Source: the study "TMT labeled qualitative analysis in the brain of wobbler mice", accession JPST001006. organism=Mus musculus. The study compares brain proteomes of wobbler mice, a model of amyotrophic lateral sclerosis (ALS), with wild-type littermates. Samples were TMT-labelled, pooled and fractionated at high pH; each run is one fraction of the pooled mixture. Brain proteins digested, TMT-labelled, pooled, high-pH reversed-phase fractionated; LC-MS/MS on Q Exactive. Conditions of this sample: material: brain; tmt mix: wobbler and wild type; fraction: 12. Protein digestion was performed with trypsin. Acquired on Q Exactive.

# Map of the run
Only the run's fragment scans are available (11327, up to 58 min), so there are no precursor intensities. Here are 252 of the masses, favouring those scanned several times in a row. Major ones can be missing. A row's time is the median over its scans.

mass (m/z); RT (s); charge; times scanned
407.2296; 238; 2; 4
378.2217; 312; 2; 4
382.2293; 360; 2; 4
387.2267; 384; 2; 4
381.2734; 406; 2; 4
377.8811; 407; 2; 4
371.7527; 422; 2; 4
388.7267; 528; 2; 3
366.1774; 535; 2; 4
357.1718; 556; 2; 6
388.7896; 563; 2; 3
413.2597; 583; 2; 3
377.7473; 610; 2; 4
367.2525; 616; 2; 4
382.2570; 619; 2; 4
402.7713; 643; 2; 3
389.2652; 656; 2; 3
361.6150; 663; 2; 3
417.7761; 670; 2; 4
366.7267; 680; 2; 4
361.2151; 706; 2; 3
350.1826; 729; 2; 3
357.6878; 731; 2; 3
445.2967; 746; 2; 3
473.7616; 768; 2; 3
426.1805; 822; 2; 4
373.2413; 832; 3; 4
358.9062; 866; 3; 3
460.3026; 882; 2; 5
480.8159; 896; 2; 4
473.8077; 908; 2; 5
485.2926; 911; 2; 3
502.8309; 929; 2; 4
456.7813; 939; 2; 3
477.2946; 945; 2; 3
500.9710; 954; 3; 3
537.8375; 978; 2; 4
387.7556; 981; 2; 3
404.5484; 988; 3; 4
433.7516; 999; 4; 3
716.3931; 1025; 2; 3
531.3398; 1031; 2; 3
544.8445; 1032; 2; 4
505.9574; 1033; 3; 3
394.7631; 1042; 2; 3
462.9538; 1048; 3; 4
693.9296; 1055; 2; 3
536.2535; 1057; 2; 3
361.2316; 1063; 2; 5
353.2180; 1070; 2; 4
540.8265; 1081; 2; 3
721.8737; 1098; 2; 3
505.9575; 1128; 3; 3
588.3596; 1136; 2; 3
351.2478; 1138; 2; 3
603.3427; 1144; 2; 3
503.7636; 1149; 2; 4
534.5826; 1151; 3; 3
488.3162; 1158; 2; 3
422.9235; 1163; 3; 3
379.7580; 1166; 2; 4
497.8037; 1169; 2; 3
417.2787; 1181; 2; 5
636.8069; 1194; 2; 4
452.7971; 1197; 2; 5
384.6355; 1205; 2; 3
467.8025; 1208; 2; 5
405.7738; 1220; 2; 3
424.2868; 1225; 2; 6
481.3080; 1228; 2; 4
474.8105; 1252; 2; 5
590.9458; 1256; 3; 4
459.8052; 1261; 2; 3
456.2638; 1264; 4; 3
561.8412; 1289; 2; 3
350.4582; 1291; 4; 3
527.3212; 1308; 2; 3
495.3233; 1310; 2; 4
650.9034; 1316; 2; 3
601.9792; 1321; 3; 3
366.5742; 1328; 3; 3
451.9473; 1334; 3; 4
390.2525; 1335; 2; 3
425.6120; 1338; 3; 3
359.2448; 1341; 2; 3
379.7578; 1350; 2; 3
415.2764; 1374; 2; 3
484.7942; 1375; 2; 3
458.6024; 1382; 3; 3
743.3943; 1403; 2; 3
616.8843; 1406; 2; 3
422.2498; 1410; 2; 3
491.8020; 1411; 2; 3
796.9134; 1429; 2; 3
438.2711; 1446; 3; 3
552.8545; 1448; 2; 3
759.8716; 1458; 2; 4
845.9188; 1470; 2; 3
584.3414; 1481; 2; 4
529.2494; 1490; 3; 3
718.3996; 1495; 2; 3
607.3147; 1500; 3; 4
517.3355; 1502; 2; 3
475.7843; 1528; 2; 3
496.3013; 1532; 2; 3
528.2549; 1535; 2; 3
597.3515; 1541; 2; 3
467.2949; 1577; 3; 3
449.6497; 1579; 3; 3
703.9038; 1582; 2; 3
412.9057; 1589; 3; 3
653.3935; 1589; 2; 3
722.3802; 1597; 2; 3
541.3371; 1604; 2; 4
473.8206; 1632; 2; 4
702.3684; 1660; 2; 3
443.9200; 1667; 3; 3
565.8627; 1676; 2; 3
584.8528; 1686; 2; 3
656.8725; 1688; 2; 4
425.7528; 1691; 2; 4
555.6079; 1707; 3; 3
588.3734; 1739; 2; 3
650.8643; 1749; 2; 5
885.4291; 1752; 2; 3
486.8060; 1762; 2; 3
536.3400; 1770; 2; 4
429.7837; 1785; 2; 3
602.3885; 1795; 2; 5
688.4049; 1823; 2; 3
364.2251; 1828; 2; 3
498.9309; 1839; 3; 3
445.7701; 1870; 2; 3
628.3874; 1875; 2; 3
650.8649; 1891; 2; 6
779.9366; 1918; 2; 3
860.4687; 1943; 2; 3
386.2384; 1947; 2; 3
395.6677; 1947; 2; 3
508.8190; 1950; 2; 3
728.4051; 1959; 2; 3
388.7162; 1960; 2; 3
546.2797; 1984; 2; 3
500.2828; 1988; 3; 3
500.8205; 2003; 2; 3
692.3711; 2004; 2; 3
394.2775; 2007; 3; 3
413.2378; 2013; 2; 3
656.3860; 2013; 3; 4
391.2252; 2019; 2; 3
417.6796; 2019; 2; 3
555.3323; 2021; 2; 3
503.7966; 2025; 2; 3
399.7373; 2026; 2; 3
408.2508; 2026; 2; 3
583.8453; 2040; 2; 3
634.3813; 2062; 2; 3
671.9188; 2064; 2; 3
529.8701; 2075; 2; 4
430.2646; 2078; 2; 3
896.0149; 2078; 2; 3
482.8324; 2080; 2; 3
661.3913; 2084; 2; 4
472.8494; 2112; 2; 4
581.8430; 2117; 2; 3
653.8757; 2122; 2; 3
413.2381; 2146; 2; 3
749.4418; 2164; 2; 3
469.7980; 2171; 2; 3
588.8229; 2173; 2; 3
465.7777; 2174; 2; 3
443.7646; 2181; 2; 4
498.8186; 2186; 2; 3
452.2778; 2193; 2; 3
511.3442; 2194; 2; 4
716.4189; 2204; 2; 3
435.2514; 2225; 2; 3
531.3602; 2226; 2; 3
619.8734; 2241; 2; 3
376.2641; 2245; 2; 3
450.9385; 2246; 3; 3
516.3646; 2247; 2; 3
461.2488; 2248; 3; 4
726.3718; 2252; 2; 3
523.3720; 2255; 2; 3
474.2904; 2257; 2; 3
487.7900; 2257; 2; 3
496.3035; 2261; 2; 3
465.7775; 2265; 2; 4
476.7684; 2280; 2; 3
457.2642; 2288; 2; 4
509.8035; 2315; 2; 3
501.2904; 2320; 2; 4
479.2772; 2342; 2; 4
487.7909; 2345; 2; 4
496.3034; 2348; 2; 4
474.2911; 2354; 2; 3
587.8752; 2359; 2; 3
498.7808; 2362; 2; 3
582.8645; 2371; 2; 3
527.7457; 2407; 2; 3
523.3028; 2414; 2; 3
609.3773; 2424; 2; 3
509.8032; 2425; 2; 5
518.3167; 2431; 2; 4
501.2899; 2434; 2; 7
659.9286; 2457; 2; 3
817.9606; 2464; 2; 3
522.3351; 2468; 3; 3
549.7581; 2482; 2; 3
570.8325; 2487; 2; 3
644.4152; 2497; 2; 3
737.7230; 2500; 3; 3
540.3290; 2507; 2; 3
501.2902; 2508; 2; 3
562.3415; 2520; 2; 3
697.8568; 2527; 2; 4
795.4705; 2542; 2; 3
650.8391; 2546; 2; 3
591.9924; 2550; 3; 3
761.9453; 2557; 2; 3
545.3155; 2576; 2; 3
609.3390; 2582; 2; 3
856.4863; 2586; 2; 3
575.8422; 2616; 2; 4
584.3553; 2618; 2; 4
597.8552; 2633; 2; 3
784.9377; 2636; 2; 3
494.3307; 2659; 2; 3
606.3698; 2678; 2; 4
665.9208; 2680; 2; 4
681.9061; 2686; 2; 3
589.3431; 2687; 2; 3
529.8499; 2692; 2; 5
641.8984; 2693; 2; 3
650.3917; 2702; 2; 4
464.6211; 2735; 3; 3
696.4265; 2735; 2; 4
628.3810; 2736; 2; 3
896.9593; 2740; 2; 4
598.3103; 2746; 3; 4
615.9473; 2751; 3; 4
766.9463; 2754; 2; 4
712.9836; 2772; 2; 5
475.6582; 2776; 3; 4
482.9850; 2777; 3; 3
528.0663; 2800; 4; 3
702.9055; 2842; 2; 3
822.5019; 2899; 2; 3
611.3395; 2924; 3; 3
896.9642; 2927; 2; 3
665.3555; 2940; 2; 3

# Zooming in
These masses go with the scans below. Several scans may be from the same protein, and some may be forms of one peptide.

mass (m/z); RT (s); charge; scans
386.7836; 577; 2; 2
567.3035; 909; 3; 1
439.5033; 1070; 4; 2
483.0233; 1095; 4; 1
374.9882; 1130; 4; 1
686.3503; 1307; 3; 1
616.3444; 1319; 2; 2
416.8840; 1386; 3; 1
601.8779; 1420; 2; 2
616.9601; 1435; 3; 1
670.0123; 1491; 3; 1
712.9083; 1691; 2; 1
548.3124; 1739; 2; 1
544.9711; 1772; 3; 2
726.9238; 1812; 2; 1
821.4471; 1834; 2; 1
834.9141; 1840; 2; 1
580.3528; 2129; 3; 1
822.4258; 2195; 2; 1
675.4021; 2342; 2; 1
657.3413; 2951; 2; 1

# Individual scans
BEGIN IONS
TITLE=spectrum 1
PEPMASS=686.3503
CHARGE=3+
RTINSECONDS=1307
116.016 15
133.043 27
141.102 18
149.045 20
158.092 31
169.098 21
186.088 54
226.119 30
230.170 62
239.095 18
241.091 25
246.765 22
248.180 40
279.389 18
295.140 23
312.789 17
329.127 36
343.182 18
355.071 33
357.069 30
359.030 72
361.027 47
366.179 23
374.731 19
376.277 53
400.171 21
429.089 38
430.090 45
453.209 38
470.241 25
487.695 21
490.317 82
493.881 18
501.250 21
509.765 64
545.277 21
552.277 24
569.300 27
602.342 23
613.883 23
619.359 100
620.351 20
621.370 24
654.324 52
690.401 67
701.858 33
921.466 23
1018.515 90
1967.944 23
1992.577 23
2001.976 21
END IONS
Annotation:
C(cam) immonium: 133.04
AP-CO internal: 141.10
a(2): 158.09
AP internal: 169.10
b(2): 186.09
PQ internal: 226.12
tag ion: 230.17
PAC[Carbamidomethyl] internal: 329.13
y(1): 376.28
b(5)-NH3: 453.21
b(5): 470.24
y(2): 490.32
y(7)-NH3++: 501.25
y(7)++: 509.77
y(8)++: 545.28
b(6)-NH3: 552.28
b(6): 569.30
y(3)-NH3: 602.34
y(3): 619.36
y(4): 690.40
y(6): 921.47
y(7): 1018.52
Proposed peptide: NAGQVVSPQSAPAC[Carbamidomethyl]AENK[TMT6plex]
Reliability: high, 99%
From: Sodium-driven chloride bicarbonate exchanger (Slc4a10, Q5DTL9)

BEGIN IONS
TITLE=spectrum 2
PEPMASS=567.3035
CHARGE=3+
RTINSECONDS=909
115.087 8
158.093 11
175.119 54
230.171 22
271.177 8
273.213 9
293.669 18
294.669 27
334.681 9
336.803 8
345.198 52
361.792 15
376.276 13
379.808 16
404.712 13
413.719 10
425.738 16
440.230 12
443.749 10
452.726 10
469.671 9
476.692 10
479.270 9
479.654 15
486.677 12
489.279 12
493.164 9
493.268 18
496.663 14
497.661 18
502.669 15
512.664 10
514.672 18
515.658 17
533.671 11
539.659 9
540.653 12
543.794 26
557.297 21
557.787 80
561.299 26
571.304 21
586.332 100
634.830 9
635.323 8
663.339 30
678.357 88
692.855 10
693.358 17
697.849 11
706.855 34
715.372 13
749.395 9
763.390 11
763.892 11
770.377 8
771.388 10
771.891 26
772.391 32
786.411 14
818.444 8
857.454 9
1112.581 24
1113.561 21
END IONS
Annotation:
y(1)-NH3: 158.09
y(1): 175.12
tag ion: 230.17
y(2)-NH3: 271.18
y(6)++: 293.67
b(3)++: 294.67
b(4)-NH3++: 334.68
b(1): 345.20
b(6)-NH3++: 413.72
y(5): 489.28
b(8)++: 493.27
b(9)++: 557.79
parent-H2O+++: 561.30
b(3)-NH3: 571.30
y(6): 586.33
b(11)++: 634.83
b(12)++: 663.34
y(14)++: 678.36
b(13)-H2O++: 697.85
b(13)++: 706.86
y(7): 715.37
b(14)++: 763.39
b(14)++ 13C: 763.89
y(8): 786.41
y(9): 857.45
y(12): 1112.58
Proposed peptide: [TMT6plex]-DSRPASAAEPGGSLR
Reliability: high, 99%
From: Phospholipid transfer protein C2CD2L (C2cd2l, Q80X80)

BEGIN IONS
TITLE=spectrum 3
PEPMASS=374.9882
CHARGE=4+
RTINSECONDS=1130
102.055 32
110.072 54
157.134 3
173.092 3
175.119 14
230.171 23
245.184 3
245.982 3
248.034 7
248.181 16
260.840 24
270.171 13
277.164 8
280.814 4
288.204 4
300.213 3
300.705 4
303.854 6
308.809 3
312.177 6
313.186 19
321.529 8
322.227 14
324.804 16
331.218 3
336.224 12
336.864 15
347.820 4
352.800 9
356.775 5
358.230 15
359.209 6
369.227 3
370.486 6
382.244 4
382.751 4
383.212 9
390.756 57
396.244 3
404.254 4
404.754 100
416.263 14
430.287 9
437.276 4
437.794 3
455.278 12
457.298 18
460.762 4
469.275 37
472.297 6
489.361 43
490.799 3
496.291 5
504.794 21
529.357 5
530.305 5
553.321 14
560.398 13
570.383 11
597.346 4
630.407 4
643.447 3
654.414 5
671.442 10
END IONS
Annotation:
E immonium: 102.06
H immonium: 110.07
TA internal: 173.09
tag ion: 230.17
y(2)++: 245.18
b(5)+++: 270.17
b(3)++: 300.71
b(6)+++: 313.19
b(4)++: 336.22
b(7)+++: 336.86
parent-H2O++++: 370.49
b(5)-NH3++: 396.24
b(5)++: 404.75
b(6)-NH3++: 460.76
b(6)++: 469.28
y(2): 489.36
b(7)++: 504.79
y(3): 560.40
a(4): 643.45
b(4)-NH3: 654.41
b(4): 671.44
Proposed peptide: [TMT6plex]-RITAHEALK[TMT6plex]
Reliability: fairly high, 85%
From: Calcium/calmodulin-dependent protein kinase type II subunit beta (Camk2b, P28652)

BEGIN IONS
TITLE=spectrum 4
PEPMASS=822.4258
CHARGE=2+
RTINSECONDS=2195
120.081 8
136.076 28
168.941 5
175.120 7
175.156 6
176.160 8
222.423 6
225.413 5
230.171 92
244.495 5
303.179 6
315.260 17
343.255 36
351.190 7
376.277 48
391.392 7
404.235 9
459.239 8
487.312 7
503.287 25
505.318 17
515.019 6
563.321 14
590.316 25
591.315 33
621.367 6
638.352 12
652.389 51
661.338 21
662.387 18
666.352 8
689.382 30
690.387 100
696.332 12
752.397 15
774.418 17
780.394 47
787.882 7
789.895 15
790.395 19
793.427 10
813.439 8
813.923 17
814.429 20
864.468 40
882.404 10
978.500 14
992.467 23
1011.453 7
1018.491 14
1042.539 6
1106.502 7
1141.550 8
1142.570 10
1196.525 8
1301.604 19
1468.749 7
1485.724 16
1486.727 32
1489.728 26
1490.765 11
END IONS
Annotation:
F immonium: 120.08
Y immonium: 136.08
tag ion: 230.17
a(1): 315.26
b(1): 343.26
y(1): 376.28
y(2)-H2O: 487.31
b(2): 503.29
y(2): 505.32
a(3): 638.35
y(3): 652.39
b(3): 666.35
a(4): 752.40
b(4): 780.39
parent-NH3++: 813.92
parent-NH3++ 13C: 814.43
y(5): 864.47
b(6): 992.47
y(8): 1301.60
Proposed peptide: [TMT6plex]-LC[Carbamidomethyl]YNPDFEK[TMT6plex]
Reliability: high, 99%
From: Glutathione S-transferase Mu 1 (Gstm1, P10649)

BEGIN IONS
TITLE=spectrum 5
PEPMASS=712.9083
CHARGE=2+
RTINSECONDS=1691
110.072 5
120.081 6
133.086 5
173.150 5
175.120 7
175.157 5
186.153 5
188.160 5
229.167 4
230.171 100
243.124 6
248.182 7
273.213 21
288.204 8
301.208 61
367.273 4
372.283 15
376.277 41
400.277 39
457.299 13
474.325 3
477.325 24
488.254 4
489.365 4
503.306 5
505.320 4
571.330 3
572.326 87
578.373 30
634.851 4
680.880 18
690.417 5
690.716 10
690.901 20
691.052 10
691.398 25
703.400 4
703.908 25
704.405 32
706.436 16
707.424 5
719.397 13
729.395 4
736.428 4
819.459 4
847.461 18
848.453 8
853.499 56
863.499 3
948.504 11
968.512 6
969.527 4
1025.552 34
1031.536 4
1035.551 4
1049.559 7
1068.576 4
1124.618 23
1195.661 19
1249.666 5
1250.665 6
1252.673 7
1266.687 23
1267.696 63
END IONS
Annotation:
F immonium: 120.08
tag ion: 230.17
a(1): 273.21
b(1): 301.21
a(2): 372.28
y(1): 376.28
b(2): 400.28
b(3): 457.30
y(2): 477.33
b(4): 572.33
y(3): 578.37
a(5): 691.40
parent-H2O++: 703.91
parent-NH3++: 704.41
y(4): 706.44
b(5): 719.40
a(6): 819.46
b(6): 847.46
y(5): 853.50
b(7): 948.50
y(7): 1025.55
b(8)-H2O: 1031.54
b(8): 1049.56
y(8): 1124.62
Proposed peptide: [TMT6plex]-AVGDFQTTK[TMT6plex]
Reliability: high, 99%
From: Integrin alpha-V (Itgav, P43406)

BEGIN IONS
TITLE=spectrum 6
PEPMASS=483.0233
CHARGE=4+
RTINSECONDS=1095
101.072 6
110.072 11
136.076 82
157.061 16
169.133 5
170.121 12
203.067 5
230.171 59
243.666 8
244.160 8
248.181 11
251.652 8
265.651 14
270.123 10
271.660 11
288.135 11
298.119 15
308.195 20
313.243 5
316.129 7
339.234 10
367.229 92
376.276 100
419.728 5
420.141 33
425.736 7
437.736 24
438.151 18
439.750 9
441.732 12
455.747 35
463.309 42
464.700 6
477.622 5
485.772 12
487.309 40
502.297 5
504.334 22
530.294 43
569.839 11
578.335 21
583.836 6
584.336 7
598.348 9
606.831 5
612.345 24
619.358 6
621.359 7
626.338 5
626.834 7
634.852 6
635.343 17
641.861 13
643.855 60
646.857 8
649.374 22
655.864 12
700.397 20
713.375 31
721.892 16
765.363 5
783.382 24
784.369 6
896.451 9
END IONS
Annotation:
Q immonium: 101.07
H immonium: 110.07
Y immonium: 136.08
SD internal: 203.07
tag ion: 230.17
y(2)-NH3++: 244.16
b(2)++: 265.65
a(1): 339.23
b(1): 367.23
y(1): 376.28
b(6)++: 485.77
y(2)-NH3: 487.31
a(2): 502.30
y(2): 504.33
b(2): 530.29
b(8)++: 583.84
b(8)++ 13C: 584.34
y(9)-NH3++: 606.83
b(9)++: 612.35
y(3): 619.36
y(10)-H2O++: 634.85
y(10)-NH3++: 635.34
y(10)++: 643.86
b(10)-H2O++: 646.86
b(10)++: 655.86
b(4): 700.40
b(11)++: 713.38
Proposed peptide: [TMT6plex]-HYLGNRPVGSDQK[TMT6plex]
Reliability: high, 99%
From: Bridge-like lipid transfer protein family member 3B (Bltp3b, A2RSJ4)

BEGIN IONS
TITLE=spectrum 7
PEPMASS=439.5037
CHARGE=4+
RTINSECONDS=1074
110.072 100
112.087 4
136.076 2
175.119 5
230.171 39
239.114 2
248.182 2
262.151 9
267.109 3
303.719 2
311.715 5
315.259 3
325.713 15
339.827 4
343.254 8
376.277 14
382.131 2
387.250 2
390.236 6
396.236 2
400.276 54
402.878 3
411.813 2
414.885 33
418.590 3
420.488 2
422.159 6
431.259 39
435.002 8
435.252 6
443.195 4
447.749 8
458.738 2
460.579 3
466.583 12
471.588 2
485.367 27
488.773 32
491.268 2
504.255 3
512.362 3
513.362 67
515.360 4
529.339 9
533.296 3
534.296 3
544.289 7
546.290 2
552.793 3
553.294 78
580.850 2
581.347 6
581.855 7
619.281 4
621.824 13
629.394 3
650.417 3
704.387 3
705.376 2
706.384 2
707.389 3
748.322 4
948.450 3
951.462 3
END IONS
Annotation:
H immonium: 110.07
R-NH3 immonium: 112.09
tag ion: 230.17
HE-CO internal: 239.11
HE internal: 267.11
a(1): 315.26
b(4)++: 325.71
b(1): 343.25
y(1): 376.28
b(5)++: 390.24
b(2): 400.28
y(8)+++: 414.89
y(5)++: 431.26
parent-H2O++++: 435.00
parent-NH3++++: 435.25
b(6)++: 447.75
b(10)+++: 460.58
y(10)+++: 471.59
a(3): 485.37
y(6)++: 488.77
b(7)++: 491.27
b(3): 513.36
y(7)-H2O++: 544.29
b(8)-H2O++: 546.29
y(7)++: 553.29
y(8)++: 621.82
y(3)-NH3: 629.39
b(4): 650.42
Proposed peptide: [TMT6plex]-LGIHEDSQNRK[TMT6plex]
Reliability: high, 99%
From: Heat shock protein HSP 90-alpha (Hsp90aa1, P07901)

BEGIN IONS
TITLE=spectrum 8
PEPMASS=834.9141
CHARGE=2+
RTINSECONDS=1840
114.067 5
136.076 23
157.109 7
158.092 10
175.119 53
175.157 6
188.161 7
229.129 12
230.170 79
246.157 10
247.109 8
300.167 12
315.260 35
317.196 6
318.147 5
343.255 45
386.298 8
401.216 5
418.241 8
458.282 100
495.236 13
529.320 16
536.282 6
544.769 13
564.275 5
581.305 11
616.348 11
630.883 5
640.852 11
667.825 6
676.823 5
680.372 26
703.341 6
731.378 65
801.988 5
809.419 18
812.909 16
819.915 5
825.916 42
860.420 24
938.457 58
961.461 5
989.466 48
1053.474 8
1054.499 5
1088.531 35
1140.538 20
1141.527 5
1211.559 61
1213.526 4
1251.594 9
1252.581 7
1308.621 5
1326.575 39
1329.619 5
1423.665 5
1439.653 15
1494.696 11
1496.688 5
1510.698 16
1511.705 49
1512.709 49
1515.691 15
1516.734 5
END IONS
Annotation:
Y immonium: 136.08
y(1)-H2O: 157.11
y(1)-NH3: 158.09
y(1): 175.12
y(2)-NH3: 229.13
tag ion: 230.17
y(2): 246.16
y(3)-NH3: 300.17
a(1): 315.26
y(3): 317.20
b(1): 343.26
y(4)-NH3: 401.22
y(4): 418.24
b(2): 458.28
b(3): 529.32
y(5)-NH3: 564.28
y(5): 581.31
b(4): 616.35
y(6): 680.37
b(5): 731.38
y(7): 809.42
parent-H2O++: 825.92
b(6): 860.42
y(8): 938.46
b(7): 989.47
y(9): 1053.47
b(8): 1088.53
y(11): 1211.56
b(9): 1251.59
y(12): 1326.58
b(11): 1423.67
b(12): 1494.70
Proposed peptide: [TMT6plex]-LDASDEEVYTAAR
Reliability: high, 99%
From: Mitochondrial potassium channel ATP-binding subunit (Abcb8, Q9CXJ4)

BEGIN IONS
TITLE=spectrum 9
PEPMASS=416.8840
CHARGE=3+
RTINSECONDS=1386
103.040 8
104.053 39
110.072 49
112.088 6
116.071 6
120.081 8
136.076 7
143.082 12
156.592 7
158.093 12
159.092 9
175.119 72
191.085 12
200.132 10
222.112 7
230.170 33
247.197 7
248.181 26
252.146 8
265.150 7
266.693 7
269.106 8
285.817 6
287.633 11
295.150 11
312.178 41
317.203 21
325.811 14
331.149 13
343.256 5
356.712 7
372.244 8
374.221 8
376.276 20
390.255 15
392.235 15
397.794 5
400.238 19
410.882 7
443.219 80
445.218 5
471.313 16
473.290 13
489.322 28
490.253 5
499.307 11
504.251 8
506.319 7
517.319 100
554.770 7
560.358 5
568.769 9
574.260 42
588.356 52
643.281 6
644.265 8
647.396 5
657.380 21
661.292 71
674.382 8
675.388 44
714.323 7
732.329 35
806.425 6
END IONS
Annotation:
M immonium: 104.05
H immonium: 110.07
R-NH3 immonium: 112.09
y(2)++: 156.59
y(1)-NH3: 158.09
y(1): 175.12
y(3)++: 222.11
tag ion: 230.17
MH internal: 269.11
y(4)++: 287.63
y(2)-NH3: 295.15
y(2): 312.18
b(1): 317.20
y(5)++: 331.15
a(2): 390.26
b(2)-H2O: 400.24
parent-H2O+++: 410.88
y(3): 443.22
a(3): 489.32
b(3)-H2O: 499.31
b(3): 517.32
a(4): 560.36
y(4): 574.26
b(4): 588.36
y(5)-H2O: 643.28
y(5)-NH3: 644.27
a(5): 647.40
b(5)-H2O: 657.38
y(5): 661.29
b(5): 675.39
y(6)-H2O: 714.32
y(6): 732.33
b(6): 806.43
Proposed peptide: [TMT6plex]-STVASMMHR
Reliability: high, 99%
From: Calcium/calmodulin-dependent protein kinase type II subunit beta (Camk2b, P28652) (or a close relative)

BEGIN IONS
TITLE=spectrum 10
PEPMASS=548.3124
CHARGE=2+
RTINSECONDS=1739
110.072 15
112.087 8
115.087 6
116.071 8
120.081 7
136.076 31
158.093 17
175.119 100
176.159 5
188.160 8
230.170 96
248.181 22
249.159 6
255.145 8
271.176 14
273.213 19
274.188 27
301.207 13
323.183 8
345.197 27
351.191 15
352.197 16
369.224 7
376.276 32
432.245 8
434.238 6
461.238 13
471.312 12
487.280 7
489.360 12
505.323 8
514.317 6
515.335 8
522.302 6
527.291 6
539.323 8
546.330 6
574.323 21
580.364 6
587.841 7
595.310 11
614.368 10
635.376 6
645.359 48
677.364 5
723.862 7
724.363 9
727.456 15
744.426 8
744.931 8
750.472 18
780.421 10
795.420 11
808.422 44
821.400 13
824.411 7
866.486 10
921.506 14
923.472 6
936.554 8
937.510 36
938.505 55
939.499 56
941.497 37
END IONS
Annotation:
R-NH3 immonium: 112.09
Y immonium: 136.08
y(1)-NH3: 158.09
y(1): 175.12
tag ion: 230.17
y(2)-NH3: 271.18
a(1): 273.21
b(1): 301.21
y(3)-NH3: 434.24
b(2): 461.24
y(4): 522.30
a(3): 546.33
b(3): 574.32
b(4): 645.36
y(6): 795.42
b(5): 808.42
b(6): 921.51
Proposed peptide: [TMT6plex]-AC[Carbamidomethyl]IAYIR
Reliability: high, 98%
From: Calcium/calmodulin-dependent protein kinase type II subunit beta (Camk2b, P28652) (or a close relative)

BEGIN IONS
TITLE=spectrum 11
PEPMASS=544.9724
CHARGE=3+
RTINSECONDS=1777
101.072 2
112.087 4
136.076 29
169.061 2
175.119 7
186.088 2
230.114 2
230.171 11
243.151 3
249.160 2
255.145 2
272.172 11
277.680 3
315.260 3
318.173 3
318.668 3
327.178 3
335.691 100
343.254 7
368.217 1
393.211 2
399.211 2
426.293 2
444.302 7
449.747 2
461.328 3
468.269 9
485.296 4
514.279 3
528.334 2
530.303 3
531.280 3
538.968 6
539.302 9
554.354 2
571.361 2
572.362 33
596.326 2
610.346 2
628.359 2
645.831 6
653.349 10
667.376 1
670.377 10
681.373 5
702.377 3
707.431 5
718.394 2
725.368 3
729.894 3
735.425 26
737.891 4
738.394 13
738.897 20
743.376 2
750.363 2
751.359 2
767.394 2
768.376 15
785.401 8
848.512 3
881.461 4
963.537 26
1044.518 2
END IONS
Annotation:
Q immonium: 101.07
R-NH3 immonium: 112.09
Y immonium: 136.08
y(1): 175.12
GQ internal: 186.09
TQ internal: 230.11
tag ion: 230.17
y(4)++: 243.15
y(2)-NH3: 255.15
y(2): 272.17
a(1): 315.26
y(6)-NH3++: 327.18
y(6)++: 335.69
b(1): 343.25
GQGR internal: 399.21
b(2)-H2O: 426.29
b(2): 444.30
y(8)++: 449.75
y(4)-NH3: 468.27
y(4): 485.30
y(9)++: 531.28
parent-H2O+++: 538.97
parent-NH3+++: 539.30
b(3)-H2O: 554.35
b(3): 572.36
y(5)-NH3: 596.33
y(11)++: 645.83
y(6)-NH3: 653.35
y(6): 670.38
b(10)++: 681.37
a(4): 707.43
b(4)-NH3: 718.39
b(11)++: 729.89
b(4): 735.43
y(7)-H2O: 767.39
y(7)-NH3: 768.38
y(7): 785.40
b(5): 848.51
y(8)-NH3: 881.46
b(6): 963.54
y(9)-NH3: 1044.52
Proposed peptide: [TMT6plex]-LTQYIDGQGRPR
Reliability: high, 99%
From: Calcium/calmodulin-dependent protein kinase type II subunit beta (Camk2b, P28652) (or a close relative)

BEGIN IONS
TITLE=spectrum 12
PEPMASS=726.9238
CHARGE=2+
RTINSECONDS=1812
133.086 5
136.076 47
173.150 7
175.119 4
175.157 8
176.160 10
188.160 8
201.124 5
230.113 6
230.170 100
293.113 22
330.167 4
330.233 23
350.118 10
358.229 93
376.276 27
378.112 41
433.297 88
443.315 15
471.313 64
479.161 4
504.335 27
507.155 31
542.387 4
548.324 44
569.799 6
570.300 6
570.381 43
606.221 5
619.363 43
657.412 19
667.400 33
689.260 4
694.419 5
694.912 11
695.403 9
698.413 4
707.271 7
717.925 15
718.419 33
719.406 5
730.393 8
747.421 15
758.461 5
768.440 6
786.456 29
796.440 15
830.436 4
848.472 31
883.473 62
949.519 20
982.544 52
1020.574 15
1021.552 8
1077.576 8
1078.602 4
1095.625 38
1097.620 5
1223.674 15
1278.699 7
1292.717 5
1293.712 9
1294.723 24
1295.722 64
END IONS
Annotation:
Y immonium: 136.08
tag ion: 230.17
EY internal: 293.11
a(1): 330.23
b(1): 358.23
y(1): 376.28
y(2): 433.30
a(2): 443.32
b(2): 471.31
y(3): 504.34
a(3): 542.39
b(3): 570.38
b(4): 657.41
y(4): 667.40
parent-H2O++: 717.93
parent-NH3++: 718.42
a(5): 758.46
b(5)-H2O: 768.44
b(5): 786.46
y(5): 796.44
y(6): 883.47
b(6): 949.52
y(7): 982.54
b(8): 1077.58
y(8)-NH3: 1078.60
y(8): 1095.63
Proposed peptide: [TMT6plex]-QIVSEYAGK[TMT6plex]
Reliability: high, 99%
From: Coiled-coil domain-containing protein 93 (Ccdc93, Q7TQK5)

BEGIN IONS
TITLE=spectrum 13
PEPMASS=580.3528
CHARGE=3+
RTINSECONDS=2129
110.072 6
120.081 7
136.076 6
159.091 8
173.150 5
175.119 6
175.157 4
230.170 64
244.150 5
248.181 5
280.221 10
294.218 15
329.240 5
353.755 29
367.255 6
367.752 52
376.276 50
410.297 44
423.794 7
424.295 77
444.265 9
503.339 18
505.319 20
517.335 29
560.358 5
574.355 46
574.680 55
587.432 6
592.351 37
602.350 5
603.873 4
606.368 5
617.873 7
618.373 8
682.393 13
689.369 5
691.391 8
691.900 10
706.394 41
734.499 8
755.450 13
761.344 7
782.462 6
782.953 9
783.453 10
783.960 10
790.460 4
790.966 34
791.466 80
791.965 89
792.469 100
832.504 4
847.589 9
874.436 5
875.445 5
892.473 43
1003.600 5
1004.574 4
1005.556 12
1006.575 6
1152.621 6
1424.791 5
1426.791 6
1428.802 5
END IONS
Annotation:
F immonium: 120.08
W immonium: 159.09
tag ion: 230.17
b(1)++: 294.22
b(2)++: 367.75
y(1): 376.28
b(3)++: 424.30
y(2): 505.32
b(4)++: 517.34
b(5)++: 574.36
parent-NH3+++: 574.68
b(1): 587.43
y(3): 592.35
b(6)++: 617.87
b(6)++ 13C: 618.37
b(7)++: 682.39
y(4)-NH3: 689.37
y(4): 706.39
b(2): 734.50
b(3): 847.59
y(5)-NH3: 875.45
y(5): 892.47
y(6): 1005.56
y(7): 1152.62
Proposed peptide: [TMT6plex]-K[TMT6plex]FIWNSEK[TMT6plex]
Reliability: high, 99%
From: Sodium/potassium-transporting ATPase subunit beta-1 (Atp1b1, P14094)

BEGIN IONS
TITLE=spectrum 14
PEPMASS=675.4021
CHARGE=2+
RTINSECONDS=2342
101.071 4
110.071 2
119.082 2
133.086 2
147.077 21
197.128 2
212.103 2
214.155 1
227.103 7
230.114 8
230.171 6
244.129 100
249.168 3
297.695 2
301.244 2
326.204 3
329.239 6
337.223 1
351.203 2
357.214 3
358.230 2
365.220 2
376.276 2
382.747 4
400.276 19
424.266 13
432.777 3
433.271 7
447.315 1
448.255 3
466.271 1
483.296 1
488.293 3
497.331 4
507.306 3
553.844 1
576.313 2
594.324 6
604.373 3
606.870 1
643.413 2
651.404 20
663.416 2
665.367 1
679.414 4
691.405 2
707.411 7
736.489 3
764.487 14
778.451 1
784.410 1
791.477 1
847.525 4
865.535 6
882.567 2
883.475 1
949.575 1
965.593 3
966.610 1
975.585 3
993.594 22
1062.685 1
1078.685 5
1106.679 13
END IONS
Annotation:
Q immonium: 101.07
y(1): 147.08
TQ-H2O internal: 212.10
y(2)-NH3: 227.10
TQ internal: 230.11
tag ion: 230.17
y(2): 244.13
a(1): 301.24
b(1): 329.24
y(3): 357.21
PPGL internal: 365.22
b(2): 400.28
b(3): 497.33
PPGLTQ internal: 594.32
b(5): 651.40
a(6): 736.49
b(6): 764.49
b(7)-H2O: 847.53
b(7): 865.54
a(8): 965.59
b(8)-H2O: 975.59
b(8): 993.59
a(9): 1078.69
b(9): 1106.68
Proposed peptide: [TMT6plex]-VAPPGLTQIPQ
Reliability: high, 99%
From: Sodium/potassium-transporting ATPase subunit beta-1 (Atp1b1, P14094)

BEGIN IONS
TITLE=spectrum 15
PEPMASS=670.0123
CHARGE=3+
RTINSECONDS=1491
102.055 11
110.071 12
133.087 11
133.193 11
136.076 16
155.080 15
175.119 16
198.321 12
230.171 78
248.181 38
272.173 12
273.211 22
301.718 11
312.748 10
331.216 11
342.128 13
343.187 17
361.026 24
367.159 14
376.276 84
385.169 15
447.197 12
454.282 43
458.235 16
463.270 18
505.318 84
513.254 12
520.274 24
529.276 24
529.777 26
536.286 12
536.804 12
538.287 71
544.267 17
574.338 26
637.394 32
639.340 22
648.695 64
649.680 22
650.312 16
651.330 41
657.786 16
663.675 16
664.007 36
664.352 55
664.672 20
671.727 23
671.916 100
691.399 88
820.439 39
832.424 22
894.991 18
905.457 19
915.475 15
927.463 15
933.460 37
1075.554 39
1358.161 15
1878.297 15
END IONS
Annotation:
a(1): 102.06
PG internal: 155.08
tag ion: 230.17
b(4)-H2O++: 343.19
y(1): 376.28
ETPG internal: 385.17
b(6)-H2O++: 458.24
y(2): 505.32
y(7)-H2O++: 529.28
y(7)-NH3++: 529.78
y(7)++: 538.29
b(8)++: 544.27
b(3): 574.34
b(10)-H2O++: 650.31
parent-H2O+++: 664.01
y(3): 691.40
y(4): 820.44
b(5): 832.42
b(6)-H2O: 915.48
b(6): 933.46
y(7): 1075.55
Proposed peptide: ESK[TMT6plex]EETPGTEWEK[TMT6plex]
Reliability: high, 99%
From: Clathrin light chain B (Cltb, Q6IRU5)

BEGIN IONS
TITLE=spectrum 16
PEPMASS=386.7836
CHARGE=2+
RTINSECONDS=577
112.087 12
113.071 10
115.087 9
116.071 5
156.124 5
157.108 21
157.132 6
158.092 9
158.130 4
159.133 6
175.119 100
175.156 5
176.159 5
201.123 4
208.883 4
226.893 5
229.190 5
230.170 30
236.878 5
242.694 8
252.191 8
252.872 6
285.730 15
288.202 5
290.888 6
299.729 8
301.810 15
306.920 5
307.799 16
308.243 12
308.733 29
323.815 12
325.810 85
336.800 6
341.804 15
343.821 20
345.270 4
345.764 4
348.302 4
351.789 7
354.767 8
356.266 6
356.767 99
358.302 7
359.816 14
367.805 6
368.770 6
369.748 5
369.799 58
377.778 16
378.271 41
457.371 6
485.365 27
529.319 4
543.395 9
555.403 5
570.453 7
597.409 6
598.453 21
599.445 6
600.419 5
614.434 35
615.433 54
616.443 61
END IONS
Annotation: none
Proposed peptide: not identified

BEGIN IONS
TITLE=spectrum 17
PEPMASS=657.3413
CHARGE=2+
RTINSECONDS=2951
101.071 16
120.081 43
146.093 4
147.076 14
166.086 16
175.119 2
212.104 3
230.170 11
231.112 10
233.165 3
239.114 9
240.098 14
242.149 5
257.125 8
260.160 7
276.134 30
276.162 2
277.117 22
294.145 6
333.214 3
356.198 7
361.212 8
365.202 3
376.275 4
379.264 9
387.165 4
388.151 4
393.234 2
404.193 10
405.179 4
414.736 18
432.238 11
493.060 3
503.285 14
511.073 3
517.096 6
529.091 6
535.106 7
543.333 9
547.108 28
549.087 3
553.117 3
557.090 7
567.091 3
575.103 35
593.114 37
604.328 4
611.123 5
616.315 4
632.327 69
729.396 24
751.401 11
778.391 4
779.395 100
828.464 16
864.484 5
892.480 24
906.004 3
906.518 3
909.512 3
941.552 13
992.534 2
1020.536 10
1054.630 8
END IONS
Annotation:
Q immonium: 101.07
F immonium: 120.08
y(1): 166.09
tag ion: 230.17
IQ internal: 242.15
QQ internal: 257.13
y(2)-H2O: 276.13
y(2)-NH3: 277.12
y(2): 294.15
a(1): 333.21
b(1): 361.21
y(3)-H2O: 404.19
y(3)-NH3: 405.18
b(3): 503.29
a(4): 604.33
b(4): 632.33
a(5): 751.40
b(5): 779.40
a(6): 864.48
b(6): 892.48
b(7): 1020.54
Proposed peptide: [TMT6plex]-MAAEFIQQF
Reliability: high, 99%
From: Vesicle-fusing ATPase (Nsf, P46460)

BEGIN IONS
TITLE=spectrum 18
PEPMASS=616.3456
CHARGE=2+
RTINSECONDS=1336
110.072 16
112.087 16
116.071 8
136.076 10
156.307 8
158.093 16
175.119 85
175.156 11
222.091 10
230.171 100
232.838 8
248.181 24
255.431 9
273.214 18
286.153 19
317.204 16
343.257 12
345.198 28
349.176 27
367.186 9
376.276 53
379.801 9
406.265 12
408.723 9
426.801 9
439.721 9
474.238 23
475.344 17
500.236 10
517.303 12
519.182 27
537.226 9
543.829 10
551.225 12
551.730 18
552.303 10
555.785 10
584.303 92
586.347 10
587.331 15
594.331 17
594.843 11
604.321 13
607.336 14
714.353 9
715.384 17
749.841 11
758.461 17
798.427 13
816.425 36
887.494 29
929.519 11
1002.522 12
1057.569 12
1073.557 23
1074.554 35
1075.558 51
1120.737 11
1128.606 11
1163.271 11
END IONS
Annotation:
R-NH3 immonium: 112.09
y(1)-NH3: 158.09
y(1): 175.12
tag ion: 230.17
y(2)-NH3: 286.15
a(1): 317.20
b(1): 345.20
b(2): 474.24
y(4): 517.30
b(3): 587.33
parent-H2O++: 607.34
b(4): 715.38
y(6): 758.46
b(5)-H2O: 798.43
b(5): 816.43
y(7): 887.49
b(6): 929.52
b(7): 1057.57
Proposed peptide: [TMT6plex]-DEIQTIQR
Reliability: high, 99%
From: Myosin-10 (Myh10, Q5SV64)

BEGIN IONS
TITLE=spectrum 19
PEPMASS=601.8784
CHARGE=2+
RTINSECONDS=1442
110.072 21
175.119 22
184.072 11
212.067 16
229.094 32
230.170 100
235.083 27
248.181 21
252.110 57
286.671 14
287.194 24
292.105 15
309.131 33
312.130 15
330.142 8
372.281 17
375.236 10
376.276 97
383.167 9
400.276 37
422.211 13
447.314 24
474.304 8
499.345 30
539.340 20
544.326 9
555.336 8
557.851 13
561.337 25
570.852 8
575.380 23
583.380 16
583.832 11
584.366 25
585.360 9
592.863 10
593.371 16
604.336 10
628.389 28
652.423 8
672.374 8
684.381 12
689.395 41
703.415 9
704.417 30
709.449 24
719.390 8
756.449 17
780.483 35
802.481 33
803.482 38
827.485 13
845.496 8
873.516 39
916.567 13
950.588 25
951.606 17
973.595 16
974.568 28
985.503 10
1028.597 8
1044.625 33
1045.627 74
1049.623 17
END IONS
Annotation:
tag ion: 230.17
b(1): 287.19
a(2): 372.28
y(1): 376.28
b(2): 400.28
y(2): 447.31
b(3): 499.35
y(3): 575.38
parent-NH3++: 593.37
b(4): 628.39
y(4): 704.42
b(5): 756.45
y(5): 803.48
b(6): 827.49
y(6): 916.57
Proposed peptide: [TMT6plex]-GLVEQAK[TMT6plex]
Reliability: high, 99%
From: Calcium/calmodulin-dependent protein kinase type II subunit beta (Camk2b, P28652)

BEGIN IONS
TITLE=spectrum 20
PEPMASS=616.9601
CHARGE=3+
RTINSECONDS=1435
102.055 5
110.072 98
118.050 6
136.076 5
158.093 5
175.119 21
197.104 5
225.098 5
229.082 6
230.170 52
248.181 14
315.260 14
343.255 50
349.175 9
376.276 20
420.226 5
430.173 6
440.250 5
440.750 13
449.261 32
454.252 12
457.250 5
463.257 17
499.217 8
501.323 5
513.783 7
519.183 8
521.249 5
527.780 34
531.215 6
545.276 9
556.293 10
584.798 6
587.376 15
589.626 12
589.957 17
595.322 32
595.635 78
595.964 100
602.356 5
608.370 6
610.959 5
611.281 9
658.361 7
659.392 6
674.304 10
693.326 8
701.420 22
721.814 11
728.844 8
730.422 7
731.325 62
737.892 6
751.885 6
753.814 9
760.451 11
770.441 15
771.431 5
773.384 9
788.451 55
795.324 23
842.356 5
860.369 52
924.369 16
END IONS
Annotation:
E immonium: 102.06
H immonium: 110.07
y(1)-NH3: 158.09
y(1): 175.12
SH-CO internal: 197.10
SH internal: 225.10
tag ion: 230.17
a(1): 315.26
b(1): 343.26
b(6)-H2O++: 454.25
y(5)-CH4SO: 457.25
b(6)++: 463.26
y(10)-CH4SO++: 499.22
y(5): 521.25
b(7)++: 527.78
y(10)++: 531.22
b(8)++: 556.29
b(9)++: 584.80
b(3): 587.38
parent-H2O+++: 610.96
parent-NH3+++: 611.28
y(7)-CH4SO: 674.30
b(11)++: 693.33
b(4): 701.42
y(14)-CH4SO++: 721.81
b(12)++: 728.84
y(8)-CH4SO: 731.33
y(14)++: 753.81
a(5): 760.45
b(5)-H2O: 770.44
b(5)-NH3: 771.43
b(5): 788.45
y(8): 795.32
y(9)-CH4SO: 860.37
y(9): 924.37
Proposed peptide: [TMT6plex]-IPFNSHEGGC[Carbamidomethyl]GAAM[Oxidation]R
Reliability: high, 99%
From: ADP-ribosylhydrolase ARH1 (Adprh, P54923)

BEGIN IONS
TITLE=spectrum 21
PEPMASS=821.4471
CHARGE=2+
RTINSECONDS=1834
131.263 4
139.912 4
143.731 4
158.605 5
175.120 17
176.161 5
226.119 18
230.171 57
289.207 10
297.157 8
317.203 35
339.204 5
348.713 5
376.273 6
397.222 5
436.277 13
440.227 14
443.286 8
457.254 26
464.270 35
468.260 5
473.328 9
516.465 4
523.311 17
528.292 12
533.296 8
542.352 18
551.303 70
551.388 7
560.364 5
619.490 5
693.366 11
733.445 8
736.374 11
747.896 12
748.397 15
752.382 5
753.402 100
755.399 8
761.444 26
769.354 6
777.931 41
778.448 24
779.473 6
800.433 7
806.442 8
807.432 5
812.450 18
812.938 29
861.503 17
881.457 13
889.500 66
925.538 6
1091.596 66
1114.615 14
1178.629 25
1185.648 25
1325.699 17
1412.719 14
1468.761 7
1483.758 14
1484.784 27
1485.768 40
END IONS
Annotation:
y(1): 175.12
QP internal: 226.12
tag ion: 230.17
a(1): 289.21
APQ internal: 297.16
b(1): 317.20
PLQ internal: 339.20
a(2): 436.28
y(4)-NH3: 440.23
y(4): 457.25
b(2): 464.27
a(3): 523.31
y(5): 528.29
b(3)-H2O: 533.30
b(3): 551.30
a(5): 733.45
y(8)-NH3: 736.37
y(8): 753.40
b(5): 761.44
parent-H2O++: 812.45
parent-NH3++: 812.94
a(6): 861.50
y(9): 881.46
b(6): 889.50
y(11): 1091.60
b(9): 1114.62
y(12): 1178.63
b(10): 1185.65
y(13): 1325.70
Proposed peptide: [TMT6plex]-SFSPLQPGAAPQGR
Reliability: high, 99%
From: Autophagy-related protein 9A (Atg9a, Q68FE2)

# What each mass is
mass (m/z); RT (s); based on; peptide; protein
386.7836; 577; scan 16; unlabelled; -
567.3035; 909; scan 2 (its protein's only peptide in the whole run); [TMT6plex]-DSRPASAAEPGGSLR; C2cd2l (rests on one peptide)
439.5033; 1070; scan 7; [TMT6plex]-LGIHEDSQNRK[TMT6plex]; Hsp90aa1
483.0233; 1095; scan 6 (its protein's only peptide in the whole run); [TMT6plex]-HYLGNRPVGSDQK[TMT6plex]; Bltp3b (rests on one peptide)
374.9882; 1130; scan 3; [TMT6plex]-RITAHEALK[TMT6plex]; Camk2b
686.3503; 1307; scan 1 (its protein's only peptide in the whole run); NAGQVVSPQSAPAC[Carbamidomethyl]AENK[TMT6plex]; Slc4a10 (rests on one peptide)
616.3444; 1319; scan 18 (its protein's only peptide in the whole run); [TMT6plex]-DEIQTIQR; Myh10 (rests on one peptide)
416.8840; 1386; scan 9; [TMT6plex]-STVASMMHR; Camk2b (or a close relative)
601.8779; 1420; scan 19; [TMT6plex]-GLVEQAK[TMT6plex]; Camk2b
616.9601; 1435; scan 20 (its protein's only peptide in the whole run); [TMT6plex]-IPFNSHEGGC[Carbamidomethyl]GAAM[Oxidation]R; Adprh (rests on one peptide)
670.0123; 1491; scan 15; ESK[TMT6plex]EETPGTEWEK[TMT6plex]; Cltb
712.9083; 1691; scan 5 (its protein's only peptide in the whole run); [TMT6plex]-AVGDFQTTK[TMT6plex]; Itgav (rests on one peptide)
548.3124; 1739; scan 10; [TMT6plex]-AC[Carbamidomethyl]IAYIR; Camk2b (or a close relative)
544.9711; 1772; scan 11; [TMT6plex]-LTQYIDGQGRPR; Camk2b (or a close relative)
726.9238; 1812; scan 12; [TMT6plex]-QIVSEYAGK[TMT6plex]; Ccdc93
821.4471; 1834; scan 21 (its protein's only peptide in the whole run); [TMT6plex]-SFSPLQPGAAPQGR; Atg9a (rests on one peptide)
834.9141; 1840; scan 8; [TMT6plex]-LDASDEEVYTAAR; Abcb8
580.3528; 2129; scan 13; [TMT6plex]-K[TMT6plex]FIWNSEK[TMT6plex]; Atp1b1
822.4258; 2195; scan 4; [TMT6plex]-LC[Carbamidomethyl]YNPDFEK[TMT6plex]; Gstm1
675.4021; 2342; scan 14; [TMT6plex]-VAPPGLTQIPQ; Atp1b1
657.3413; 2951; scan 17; [TMT6plex]-MAAEFIQQF; Nsf

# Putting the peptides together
- Scans 3, 9, 10, 11 and 19: 5 peptides of Calcium/calmodulin-dependent protein kinase type II subunit beta (Camk2b, P28652). These scans cover residues 260-268, 276-284, 336-342 and 491-509 of its 542 residues. 3 of the peptides could also come from a close relative.
- Scans 13 and 14: 2 peptides of Sodium/potassium-transporting ATPase subunit beta-1 (Atp1b1, P14094). These scans cover residues 14-21 and 72-82 of its 304 residues.